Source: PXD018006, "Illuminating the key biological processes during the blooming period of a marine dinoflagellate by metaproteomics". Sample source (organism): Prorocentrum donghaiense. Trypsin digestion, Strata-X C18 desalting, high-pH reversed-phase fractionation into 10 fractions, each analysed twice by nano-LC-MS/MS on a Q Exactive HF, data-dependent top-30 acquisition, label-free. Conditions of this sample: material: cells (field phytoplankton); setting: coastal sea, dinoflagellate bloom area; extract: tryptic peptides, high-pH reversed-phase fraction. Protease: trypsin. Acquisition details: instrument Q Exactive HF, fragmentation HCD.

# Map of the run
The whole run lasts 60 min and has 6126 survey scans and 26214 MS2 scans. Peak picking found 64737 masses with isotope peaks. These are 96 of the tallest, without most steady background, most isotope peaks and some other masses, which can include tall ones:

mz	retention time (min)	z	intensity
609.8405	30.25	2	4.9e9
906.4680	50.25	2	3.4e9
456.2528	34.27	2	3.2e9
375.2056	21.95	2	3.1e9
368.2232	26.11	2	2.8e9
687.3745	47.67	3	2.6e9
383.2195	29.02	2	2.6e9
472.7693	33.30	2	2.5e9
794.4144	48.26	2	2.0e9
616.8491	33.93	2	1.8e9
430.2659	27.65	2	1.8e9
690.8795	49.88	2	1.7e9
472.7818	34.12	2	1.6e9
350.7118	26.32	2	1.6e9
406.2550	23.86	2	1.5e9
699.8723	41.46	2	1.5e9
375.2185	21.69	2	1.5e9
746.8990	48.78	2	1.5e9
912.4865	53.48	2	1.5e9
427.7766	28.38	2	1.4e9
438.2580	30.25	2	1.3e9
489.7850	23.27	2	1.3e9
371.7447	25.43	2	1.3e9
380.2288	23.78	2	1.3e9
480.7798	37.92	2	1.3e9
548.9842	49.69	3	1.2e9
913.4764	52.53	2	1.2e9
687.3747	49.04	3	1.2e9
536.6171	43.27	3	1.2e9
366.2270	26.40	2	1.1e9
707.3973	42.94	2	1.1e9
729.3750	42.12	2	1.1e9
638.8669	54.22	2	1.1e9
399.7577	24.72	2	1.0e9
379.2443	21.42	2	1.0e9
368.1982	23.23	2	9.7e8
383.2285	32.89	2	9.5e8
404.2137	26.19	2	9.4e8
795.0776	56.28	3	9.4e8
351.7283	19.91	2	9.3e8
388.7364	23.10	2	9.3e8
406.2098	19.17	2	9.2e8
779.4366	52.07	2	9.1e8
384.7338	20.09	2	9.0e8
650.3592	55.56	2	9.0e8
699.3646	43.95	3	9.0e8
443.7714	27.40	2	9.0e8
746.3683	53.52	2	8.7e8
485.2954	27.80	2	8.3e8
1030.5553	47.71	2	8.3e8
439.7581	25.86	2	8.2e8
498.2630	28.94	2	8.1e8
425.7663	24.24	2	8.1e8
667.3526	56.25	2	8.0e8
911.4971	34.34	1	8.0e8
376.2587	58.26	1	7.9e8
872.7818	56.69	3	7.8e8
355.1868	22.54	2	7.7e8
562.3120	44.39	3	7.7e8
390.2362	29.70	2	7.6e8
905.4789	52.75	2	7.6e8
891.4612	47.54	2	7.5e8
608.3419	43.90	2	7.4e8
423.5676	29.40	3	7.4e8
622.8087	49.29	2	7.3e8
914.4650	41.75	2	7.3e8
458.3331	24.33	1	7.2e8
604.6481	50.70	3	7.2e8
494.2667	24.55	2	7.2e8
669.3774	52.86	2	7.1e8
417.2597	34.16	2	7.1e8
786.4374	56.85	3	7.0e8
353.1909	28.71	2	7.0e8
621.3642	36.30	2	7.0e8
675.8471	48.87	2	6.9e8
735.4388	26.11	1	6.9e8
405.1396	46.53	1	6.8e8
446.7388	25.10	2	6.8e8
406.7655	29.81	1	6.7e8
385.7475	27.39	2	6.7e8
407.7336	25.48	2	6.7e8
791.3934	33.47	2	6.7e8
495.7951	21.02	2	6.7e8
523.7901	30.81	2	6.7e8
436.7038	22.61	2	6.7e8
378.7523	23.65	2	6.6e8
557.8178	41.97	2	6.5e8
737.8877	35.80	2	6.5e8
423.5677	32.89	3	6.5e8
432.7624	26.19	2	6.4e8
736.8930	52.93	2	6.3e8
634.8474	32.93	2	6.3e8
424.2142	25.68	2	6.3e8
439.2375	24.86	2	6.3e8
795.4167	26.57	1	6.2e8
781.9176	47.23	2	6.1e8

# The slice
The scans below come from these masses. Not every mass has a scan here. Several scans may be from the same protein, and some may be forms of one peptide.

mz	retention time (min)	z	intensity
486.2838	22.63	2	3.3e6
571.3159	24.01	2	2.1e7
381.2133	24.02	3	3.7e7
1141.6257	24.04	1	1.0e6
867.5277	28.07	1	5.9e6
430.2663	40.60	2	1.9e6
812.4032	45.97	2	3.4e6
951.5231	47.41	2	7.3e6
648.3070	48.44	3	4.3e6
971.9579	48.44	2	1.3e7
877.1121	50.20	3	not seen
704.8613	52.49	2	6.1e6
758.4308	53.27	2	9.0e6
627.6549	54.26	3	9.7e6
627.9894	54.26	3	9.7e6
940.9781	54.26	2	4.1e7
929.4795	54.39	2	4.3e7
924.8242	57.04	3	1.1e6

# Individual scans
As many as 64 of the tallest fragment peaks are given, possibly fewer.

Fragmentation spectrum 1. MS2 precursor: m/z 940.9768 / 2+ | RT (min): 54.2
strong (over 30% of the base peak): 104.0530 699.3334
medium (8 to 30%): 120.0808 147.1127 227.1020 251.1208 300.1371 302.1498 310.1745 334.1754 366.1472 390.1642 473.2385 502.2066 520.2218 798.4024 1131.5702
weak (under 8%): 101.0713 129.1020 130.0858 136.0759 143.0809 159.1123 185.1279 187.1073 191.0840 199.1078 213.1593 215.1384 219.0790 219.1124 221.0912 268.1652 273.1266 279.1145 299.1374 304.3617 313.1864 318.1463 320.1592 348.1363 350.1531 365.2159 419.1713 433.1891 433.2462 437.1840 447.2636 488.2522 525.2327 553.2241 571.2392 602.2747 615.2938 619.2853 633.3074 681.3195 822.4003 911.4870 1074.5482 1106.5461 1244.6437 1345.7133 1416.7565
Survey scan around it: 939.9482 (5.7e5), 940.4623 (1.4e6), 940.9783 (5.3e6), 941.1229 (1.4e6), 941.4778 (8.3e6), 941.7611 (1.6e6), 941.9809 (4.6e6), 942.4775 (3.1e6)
Peak assignments:
104.0530 immonium M
120.0808 immonium F
129.1020 y1-H2O
130.0858 y1-NH3
136.0759 immonium Y
147.1127 y1
159.1123 a2
187.1073 b2
191.0840 SM-CO internal
199.1078 PE-CO internal
213.1593 IV internal
215.1384 TI internal
219.0790 SM internal
219.1124 FA internal
221.0912 GY internal
227.1020 PE internal
251.1208 MF-CO internal
279.1145 MF internal
300.1371 b3-H2O
302.1498 FAT-H2O internal
310.1745 y2
318.1463 b3
320.1592 FAT internal
334.1754 IGY internal
348.1363 SMF-H2O internal
350.1531 MFA internal
366.1472 SMF internal
390.1642 PEY internal
433.2462 FATI internal
437.1840 SMFA internal
473.2385 y3
553.2241 PEYY internal
602.2747 y4
619.2853 b6-H2O
681.3195 y5-H2O
699.3334 y5
798.4024 y6
911.4870 y7
1074.5482 y8
1131.5702 y9
1244.6437 y10
1345.7133 y11
Potential peptides:
1. VSMFATIGYIVPEYYK - confident

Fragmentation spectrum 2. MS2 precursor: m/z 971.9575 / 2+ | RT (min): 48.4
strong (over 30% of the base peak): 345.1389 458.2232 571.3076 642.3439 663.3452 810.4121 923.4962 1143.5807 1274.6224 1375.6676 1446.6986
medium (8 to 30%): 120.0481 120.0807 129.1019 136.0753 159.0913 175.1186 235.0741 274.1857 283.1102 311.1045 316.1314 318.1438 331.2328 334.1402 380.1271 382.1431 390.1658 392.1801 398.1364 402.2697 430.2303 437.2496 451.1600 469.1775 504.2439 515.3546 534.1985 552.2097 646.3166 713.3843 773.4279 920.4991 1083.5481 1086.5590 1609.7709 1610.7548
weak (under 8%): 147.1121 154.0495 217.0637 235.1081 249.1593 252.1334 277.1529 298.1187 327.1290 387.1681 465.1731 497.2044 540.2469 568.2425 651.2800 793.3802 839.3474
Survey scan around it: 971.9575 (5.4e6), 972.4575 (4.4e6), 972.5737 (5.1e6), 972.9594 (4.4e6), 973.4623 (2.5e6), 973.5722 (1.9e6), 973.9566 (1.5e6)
Peak assignments:
120.0807 immonium F
136.0753 immonium Y
175.1186 y1
217.0637 SM(ox)-H2O internal
235.0741 SM(ox) internal
235.1081 YA internal
249.1593 YI-CO internal
274.1857 y2
277.1529 YI internal
283.1102 M(ox)Y-CO internal
311.1045 M(ox)Y internal
316.1314 b3-H2O
334.1402 b3
380.1271 SM(ox)Y-H2O internal
382.1431 M(ox)YA internal
390.1658 PEY internal
392.1801 EYV internal
398.1364 SM(ox)Y internal
437.2496 y3
469.1775 SM(ox)YA internal
497.2044 b4
504.2439 b5-CH4SO
540.2469 a5
568.2425 b5
646.3166 y5-NH3
651.2800 b6-H2O
663.3452 y5
793.3802 y6-NH3
810.4121 y6
839.3474 b8-H2O
923.4962 y7
1086.5590 y8
1143.5807 y9
1274.6224 y10
1375.6676 y11
1446.6986 y12
1609.7709 y13
Potential peptides:
1. VSM(ox)YATMGYIFPEYVR - confident

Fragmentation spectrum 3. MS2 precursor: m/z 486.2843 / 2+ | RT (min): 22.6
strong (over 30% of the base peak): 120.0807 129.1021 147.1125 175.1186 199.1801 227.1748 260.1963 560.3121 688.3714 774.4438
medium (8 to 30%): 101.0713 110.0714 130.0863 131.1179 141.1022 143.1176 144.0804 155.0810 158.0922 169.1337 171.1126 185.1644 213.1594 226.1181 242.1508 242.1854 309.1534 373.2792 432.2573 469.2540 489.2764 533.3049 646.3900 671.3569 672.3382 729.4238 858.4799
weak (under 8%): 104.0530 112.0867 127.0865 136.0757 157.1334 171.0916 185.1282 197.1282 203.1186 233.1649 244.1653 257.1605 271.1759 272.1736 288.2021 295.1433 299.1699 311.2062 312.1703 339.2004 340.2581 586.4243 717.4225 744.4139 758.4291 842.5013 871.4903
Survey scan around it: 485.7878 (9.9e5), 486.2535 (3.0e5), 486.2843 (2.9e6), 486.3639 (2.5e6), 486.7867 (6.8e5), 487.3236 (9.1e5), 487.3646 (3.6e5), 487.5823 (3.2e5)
Peak assignments:
112.0867 immonium R-NH3
158.0922 y1-NH3
169.1337 a2
175.1186 y1
197.1282 b2
257.1605 y2-NH3
432.2573 y4
533.3049 y5
646.3900 y6
717.4225 y7
774.4438 y8
871.4903 y9
Potential peptides:
1. VPGALTGTVR as its M+1 isotope - fairly confident
Looks chimeric with: LGLQASQVR, 2+, precursor 486.29. Ions: b2 171.1126, y4 489.2764, y5 560.3121, y6 688.3714, y8 858.4799

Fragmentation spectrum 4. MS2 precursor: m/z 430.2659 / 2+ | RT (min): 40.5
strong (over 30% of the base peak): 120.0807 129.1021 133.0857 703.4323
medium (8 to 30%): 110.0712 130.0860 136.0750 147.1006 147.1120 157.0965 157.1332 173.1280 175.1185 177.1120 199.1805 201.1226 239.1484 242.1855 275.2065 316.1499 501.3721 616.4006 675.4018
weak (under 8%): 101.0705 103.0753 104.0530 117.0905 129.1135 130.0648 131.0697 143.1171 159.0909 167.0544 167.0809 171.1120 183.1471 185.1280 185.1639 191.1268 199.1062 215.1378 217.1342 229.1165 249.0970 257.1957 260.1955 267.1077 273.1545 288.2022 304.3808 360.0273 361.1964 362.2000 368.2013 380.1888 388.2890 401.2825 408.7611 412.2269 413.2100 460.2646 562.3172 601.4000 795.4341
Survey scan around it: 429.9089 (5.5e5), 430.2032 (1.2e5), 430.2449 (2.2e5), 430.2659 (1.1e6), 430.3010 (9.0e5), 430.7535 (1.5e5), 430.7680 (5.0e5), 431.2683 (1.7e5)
Peak assignments:
129.1021 a1
130.0860 y1-NH3
147.1120 y1
157.0965 b1
257.1957 y2-H2O
275.2065 y2
316.1499 SDL internal
388.2890 y3
501.3721 y4
616.4006 y5
703.4323 y6
Potential peptides:
1. (carb)-LSDLLKK - fairly confident

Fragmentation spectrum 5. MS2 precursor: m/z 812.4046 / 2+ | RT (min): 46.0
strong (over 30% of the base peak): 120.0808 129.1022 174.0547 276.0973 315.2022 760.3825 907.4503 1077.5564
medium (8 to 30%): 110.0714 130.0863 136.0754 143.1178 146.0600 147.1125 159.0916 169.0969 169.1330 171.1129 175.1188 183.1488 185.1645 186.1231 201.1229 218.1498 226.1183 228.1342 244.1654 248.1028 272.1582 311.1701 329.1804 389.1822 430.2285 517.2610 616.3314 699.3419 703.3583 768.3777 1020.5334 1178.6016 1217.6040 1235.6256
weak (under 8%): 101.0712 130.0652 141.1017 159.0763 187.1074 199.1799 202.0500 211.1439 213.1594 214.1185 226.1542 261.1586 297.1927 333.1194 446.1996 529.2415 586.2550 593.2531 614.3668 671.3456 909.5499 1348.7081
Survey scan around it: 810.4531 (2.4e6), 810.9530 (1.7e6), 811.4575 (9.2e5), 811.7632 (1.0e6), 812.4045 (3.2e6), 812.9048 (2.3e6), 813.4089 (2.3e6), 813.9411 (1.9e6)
Peak assignments:
120.0808 immonium F
129.1022 y1-H2O
130.0863 y1-NH3
141.1017 PA-CO internal
143.1178 LG-CO internal
147.1125 y1
159.0763 GT internal
159.0916 immonium W
169.0969 PA internal
171.1129 LG internal
187.1074 SV internal
201.1229 y2-NH3
218.1498 y2
248.1028 a2
261.1586 IF internal
272.1582 LGT internal
276.0973 b2
297.1927 y3-H2O
315.2022 y3
329.1804 LGTG internal
389.1822 b3
430.2285 y4
446.1996 b4
517.2610 y5
529.2415 b5-H2O
586.2550 b6-H2O
616.3314 y6
699.3419 b7-H2O
703.3583 y7
760.3825 y8
907.4503 y9
1020.5334 y10
1077.5564 y11
1178.6016 y12
1217.6040 y13-H2O
1235.6256 y13
1348.7081 y14
Potential peptides:
1. GW(diox)LGTGIFGSVSDPAK - fairly confident

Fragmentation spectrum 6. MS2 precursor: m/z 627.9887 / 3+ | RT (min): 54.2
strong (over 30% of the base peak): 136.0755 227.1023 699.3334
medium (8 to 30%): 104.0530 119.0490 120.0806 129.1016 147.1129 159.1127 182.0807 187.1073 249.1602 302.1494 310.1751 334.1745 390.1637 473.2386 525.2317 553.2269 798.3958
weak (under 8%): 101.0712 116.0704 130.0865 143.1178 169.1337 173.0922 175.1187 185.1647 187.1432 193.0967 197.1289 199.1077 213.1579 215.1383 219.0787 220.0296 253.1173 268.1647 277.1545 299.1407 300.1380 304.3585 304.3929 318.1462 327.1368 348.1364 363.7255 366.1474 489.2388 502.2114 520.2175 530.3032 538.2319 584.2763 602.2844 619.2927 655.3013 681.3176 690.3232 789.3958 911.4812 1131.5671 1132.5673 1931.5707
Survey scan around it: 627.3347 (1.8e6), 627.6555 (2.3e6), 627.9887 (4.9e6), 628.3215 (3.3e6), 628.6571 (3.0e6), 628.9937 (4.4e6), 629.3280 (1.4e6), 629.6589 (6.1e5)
Peak assignments:
104.0530 immonium M
120.0806 immonium F
129.1016 y1-H2O
130.0865 y1-NH3
136.0755 immonium Y
147.1129 y1
159.1127 a2
169.1337 VP-CO internal
173.0922 AT internal
185.1647 IV-CO internal
187.1073 b2
187.1432 TI-CO internal
197.1289 VP internal
199.1077 PE-CO internal
213.1579 IV internal
215.1383 TI internal
219.0787 SM internal
227.1023 PE internal
249.1602 YI-CO internal
277.1545 YI internal
300.1380 b3-H2O
310.1751 y2
318.1462 b3
334.1745 IGY internal
348.1364 SMF-H2O internal
366.1474 SMF internal
390.1637 PEY internal
473.2386 y3
553.2269 PEYY internal
584.2763 y4-H2O
602.2844 y4
619.2927 b6-H2O
681.3176 y5-H2O
699.3334 y5
789.3958 b8-H2O
798.3958 y6
911.4812 y7
1131.5671 y9
1132.5673 y9 13C
Potential peptides:
1. VSMFATIGYIVPEYYK as its M+1 isotope - confident

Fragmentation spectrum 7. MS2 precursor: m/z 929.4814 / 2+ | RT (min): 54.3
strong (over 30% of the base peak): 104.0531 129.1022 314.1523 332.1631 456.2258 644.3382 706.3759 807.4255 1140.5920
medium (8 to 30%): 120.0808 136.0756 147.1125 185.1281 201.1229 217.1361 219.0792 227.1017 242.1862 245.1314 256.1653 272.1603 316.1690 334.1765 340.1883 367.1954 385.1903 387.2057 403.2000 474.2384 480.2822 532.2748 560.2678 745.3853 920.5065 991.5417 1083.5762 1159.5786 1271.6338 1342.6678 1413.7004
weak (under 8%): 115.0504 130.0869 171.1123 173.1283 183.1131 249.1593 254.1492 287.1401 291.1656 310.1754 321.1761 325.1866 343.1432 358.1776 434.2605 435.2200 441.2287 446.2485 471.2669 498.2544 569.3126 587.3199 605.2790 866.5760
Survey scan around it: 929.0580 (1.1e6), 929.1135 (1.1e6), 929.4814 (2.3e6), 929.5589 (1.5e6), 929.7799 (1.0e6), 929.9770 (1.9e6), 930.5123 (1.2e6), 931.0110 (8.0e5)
Peak assignments: nothing assigned
Potential peptides: no reliable match

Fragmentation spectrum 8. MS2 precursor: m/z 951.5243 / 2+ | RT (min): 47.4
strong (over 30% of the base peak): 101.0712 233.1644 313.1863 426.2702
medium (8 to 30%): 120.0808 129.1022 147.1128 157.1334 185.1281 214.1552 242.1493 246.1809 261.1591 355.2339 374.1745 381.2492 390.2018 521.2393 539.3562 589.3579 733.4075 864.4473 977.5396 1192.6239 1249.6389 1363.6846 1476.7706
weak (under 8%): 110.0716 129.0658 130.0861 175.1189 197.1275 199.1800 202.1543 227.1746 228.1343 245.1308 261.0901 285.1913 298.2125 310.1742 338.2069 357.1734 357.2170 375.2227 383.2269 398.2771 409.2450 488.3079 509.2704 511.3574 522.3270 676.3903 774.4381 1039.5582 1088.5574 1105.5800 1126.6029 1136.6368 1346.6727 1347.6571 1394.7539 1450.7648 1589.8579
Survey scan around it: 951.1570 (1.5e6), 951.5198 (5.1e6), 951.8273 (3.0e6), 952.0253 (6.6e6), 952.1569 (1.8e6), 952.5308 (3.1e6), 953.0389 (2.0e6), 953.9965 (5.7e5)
Peak assignments:
101.0712 immonium Q
129.1022 y1-H2O
130.0861 y1-NH3
147.1128 y1
157.1334 a2
185.1281 b2
199.1800 LL-CO internal
214.1552 LQ-CO internal
227.1746 LL internal
228.1343 LN internal
242.1493 LQ internal
245.1308 LM internal
246.1809 y2
285.1913 a3
313.1863 b3
355.2339 LQL internal
357.2170 y3-H2O
375.2227 y3
398.2771 a4
409.2450 b4-NH3
426.2702 b4
488.3079 y4
511.3574 a5
522.3270 b5-NH3
539.3562 b5
589.3579 y5
676.3903 y6
733.4075 y7
864.4473 y8
977.5396 y9
1088.5574 y10-NH3
1105.5800 y10
1192.6239 y11
1249.6389 y12
1346.6727 y13-NH3
1363.6846 y13
1476.7706 y14
1589.8579 y15
Potential peptides:
1. ALQLLNGSQLMGSTIEVK - confident

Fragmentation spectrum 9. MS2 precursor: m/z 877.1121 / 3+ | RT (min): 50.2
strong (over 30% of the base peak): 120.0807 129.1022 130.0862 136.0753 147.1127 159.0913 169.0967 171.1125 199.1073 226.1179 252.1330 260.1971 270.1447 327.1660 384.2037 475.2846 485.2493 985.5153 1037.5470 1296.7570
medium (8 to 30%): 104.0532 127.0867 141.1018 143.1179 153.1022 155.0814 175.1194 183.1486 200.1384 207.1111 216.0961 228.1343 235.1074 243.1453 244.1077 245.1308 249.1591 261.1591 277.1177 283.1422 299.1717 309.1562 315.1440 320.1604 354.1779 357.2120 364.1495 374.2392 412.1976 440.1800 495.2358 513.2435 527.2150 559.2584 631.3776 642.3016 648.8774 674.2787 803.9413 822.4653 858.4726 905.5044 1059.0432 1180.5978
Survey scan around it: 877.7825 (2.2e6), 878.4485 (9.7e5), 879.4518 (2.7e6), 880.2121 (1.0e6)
Peak assignments:
120.0807 immonium F
129.1022 y1-H2O
130.0862 y1-NH3
136.0753 immonium Y
141.1018 PA-CO internal
147.1127 y1
159.0913 immonium W
169.0967 PA internal
171.1125 a2
199.1073 b2
200.1384 NL-CO internal
207.1111 FS-CO internal
226.1179 PAG internal
228.1343 NL internal
235.1074 FS internal
244.1077 GW internal
245.1308 FP internal
252.1330 b3-H2O
260.1971 y2
270.1447 b3
277.1177 FE internal
299.1717 a4
309.1562 b4-H2O
315.1440 AGW internal
327.1660 b4
357.2120 y3-NH3
364.1495 SFE internal
374.2392 y3
412.1976 PAGW internal
440.1800 FEY internal
485.2493 a5
495.2358 b5-H2O
513.2435 b5
527.2150 SFEY internal
642.3016 b6-H2O
1059.0432 y18^2
1180.5978 y20^2
Potential peptides:
1. TPAGWFSFEYFPPKTAE(me)GVENLK - doubtful
2. TPAGWFSFEYFPPKTAEGVE(me)NLK - doubtful
3. TPAGWFSFE(me)YFPPKTAEGVENLK - doubtful
4. TPAGWFSFEYFPPK(me)TAEGVENLK - doubtful
Positional isomers that this scan does not fully resolve.

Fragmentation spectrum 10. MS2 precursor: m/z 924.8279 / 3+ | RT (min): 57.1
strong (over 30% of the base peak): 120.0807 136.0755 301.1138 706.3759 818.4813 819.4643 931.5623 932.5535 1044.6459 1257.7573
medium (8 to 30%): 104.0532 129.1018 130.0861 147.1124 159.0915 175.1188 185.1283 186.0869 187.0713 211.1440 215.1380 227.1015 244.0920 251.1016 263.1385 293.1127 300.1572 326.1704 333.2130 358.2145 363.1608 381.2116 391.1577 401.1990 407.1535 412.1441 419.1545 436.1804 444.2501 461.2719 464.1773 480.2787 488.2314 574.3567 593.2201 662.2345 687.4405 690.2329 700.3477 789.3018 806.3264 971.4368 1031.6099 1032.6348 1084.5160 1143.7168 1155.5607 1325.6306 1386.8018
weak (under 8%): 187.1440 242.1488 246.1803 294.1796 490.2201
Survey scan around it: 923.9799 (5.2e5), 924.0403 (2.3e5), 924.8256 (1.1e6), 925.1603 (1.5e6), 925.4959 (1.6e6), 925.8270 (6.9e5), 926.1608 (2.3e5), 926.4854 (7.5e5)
Peak assignments:
104.0532 immonium M
120.0807 immonium F
129.1018 y1-H2O
130.0861 y1-NH3
147.1124 y1
187.0713 b2
244.0920 b3
294.1796 y2
326.1704 PEV internal
381.2116 y3
391.1577 b4
401.1990 TIAD internal
480.2787 y4
490.2201 b5
706.3759 y6
819.4643 y7
932.5535 y8
971.4368 b10
1031.6099 y9
1084.5160 b11
1155.5607 b12
1325.6306 b14-H2O
Potential peptides:
1. DAGFVAMHAALASTIADVVLIPEVSFK - confident

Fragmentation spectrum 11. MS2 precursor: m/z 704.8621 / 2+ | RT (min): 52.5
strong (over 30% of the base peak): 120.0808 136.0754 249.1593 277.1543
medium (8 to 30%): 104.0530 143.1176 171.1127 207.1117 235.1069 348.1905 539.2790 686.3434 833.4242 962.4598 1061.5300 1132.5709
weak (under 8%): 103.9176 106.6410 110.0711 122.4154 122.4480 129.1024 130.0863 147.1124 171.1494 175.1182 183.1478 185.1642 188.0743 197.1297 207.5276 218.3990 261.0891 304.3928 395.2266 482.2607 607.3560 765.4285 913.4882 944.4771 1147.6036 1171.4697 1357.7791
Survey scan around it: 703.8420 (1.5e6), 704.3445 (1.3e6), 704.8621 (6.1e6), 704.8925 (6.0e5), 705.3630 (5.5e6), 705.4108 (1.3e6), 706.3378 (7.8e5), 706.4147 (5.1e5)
Peak assignments:
120.0808 immonium F
129.1024 y1-H2O
130.0863 y1-NH3
136.0754 immonium Y
143.1176 AV-CO internal
147.1124 y1
171.1127 AV internal
207.1117 YA-CO internal
235.1069 YA internal
249.1593 a2
277.1543 b2
348.1905 b3
395.2266 y3
482.2607 y4
539.2790 y5
686.3434 y6
833.4242 y7
962.4598 y8
1061.5300 y9
1132.5709 y10
Potential peptides:
1. IYAVEFFGSFTK - confident

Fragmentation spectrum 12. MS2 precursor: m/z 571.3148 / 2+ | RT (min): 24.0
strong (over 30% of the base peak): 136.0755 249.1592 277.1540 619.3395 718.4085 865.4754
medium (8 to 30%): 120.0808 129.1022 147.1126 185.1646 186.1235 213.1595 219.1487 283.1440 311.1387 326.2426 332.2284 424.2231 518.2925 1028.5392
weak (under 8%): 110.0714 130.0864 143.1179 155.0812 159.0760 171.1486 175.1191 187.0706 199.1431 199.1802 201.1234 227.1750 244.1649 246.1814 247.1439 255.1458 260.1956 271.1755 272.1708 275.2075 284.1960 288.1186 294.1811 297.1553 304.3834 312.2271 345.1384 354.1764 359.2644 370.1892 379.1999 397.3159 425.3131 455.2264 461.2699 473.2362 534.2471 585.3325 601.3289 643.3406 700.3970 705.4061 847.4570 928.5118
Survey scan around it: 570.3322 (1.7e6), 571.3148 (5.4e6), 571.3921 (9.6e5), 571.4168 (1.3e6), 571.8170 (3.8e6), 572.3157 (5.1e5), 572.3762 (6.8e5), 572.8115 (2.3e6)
Peak assignments:
120.0808 immonium F
129.1022 y1-H2O
130.0864 y1-NH3
136.0755 immonium Y
147.1126 y1
159.0760 TG internal
186.1235 GK internal
187.0706 GE internal
201.1234 VT internal
219.1487 FV-CO internal
247.1439 FV internal
249.1592 a2
275.2075 y2
277.1540 b2
283.1440 YF-CO internal
288.1186 TGE internal
311.1387 YF internal
332.2284 y3
345.1384 TGEG internal
424.2231 b3
461.2699 y4
518.2925 y5
601.3289 y6-H2O
619.3395 y6
700.3970 y7-H2O
718.4085 y7
865.4754 y8
1028.5392 y9
Potential peptides:
1. IYFVTGEGKK - confident

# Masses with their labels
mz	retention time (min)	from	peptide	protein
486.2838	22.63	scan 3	VPGALTGTVR as its M+1 isotope	RRM domain-containing protein (A0ABN9SP09)
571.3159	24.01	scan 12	IYFVTGEGKK	Histidine kinase/HSP90-like ATPase domain-containing protein (A0ABN9X1L7)
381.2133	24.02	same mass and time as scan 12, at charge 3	IYFVTGEGKK	Histidine kinase/HSP90-like ATPase domain-containing protein (A0ABN9X1L7)
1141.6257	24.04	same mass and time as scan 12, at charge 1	IYFVTGEGKK	Histidine kinase/HSP90-like ATPase domain-containing protein (A0ABN9X1L7)
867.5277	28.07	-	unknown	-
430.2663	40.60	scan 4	(carb)-LSDLLKK	Histidine kinase/HSP90-like ATPase domain-containing protein (A0ABN9X1L7)
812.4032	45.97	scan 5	GW(diox)LGTGIFGSVSDPAK	Uncharacterized protein (A0ABN9QZ43)
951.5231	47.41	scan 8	ALQLLNGSQLMGSTIEVK	RRM domain-containing protein (A0ABN9SP09)
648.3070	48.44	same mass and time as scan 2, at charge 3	VSM(ox)YATMGYIFPEYVR	Uncharacterized protein (A0ABN9QZ43)
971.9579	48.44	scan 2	VSM(ox)YATMGYIFPEYVR	Uncharacterized protein (A0ABN9QZ43)
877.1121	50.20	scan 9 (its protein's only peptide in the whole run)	TPAGWFSFEYFPPKTAE(me)GVENLK (only a guess)	Methylenetetrahydrofolate reductase (NAD(P)H) (A0ABN9SDP2), if the peptide is right (rests on one peptide)
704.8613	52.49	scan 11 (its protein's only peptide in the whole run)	IYAVEFFGSFTK	Band 7 domain-containing protein (A0ABN9SMJ4) (rests on one peptide)
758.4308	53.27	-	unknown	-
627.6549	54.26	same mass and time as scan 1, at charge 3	VSMFATIGYIVPEYYK	Uncharacterized protein (A0ABN9QZ43)
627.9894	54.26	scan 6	VSMFATIGYIVPEYYK as its M+1 isotope	Uncharacterized protein (A0ABN9QZ43)
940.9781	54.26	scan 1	VSMFATIGYIVPEYYK	Uncharacterized protein (A0ABN9QZ43)
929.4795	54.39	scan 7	unknown	-
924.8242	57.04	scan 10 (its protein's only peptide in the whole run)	DAGFVAMHAALASTIADVVLIPEVSFK	Phosphofructokinase domain-containing protein (A0ABN9Q4W7) (rests on one peptide)

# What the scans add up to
- Scans 1, 2, 5 and 6: 3 peptides of Uncharacterized protein (PCOR1329_LOCUS16203, A0ABN9QZ43, Prorocentrum cordatum). These scans cover residues 1021-1036, 1094-1109 and 1542-1557 of its 1681 residues.
- Scans 3 and 8: 2 peptides of RRM domain-containing protein (PCOR1329_LOCUS31222, A0ABN9SP09, Prorocentrum cordatum). These scans cover residues 49-66 and 257-266 of its 340 residues.
- Scans 4 and 12: 2 peptides of Histidine kinase/HSP90-like ATPase domain-containing protein (PCOR1329_LOCUS72176, A0ABN9X1L7, Prorocentrum cordatum). These scans cover residues 744-750 and 1004-1013 of its 1226 residues.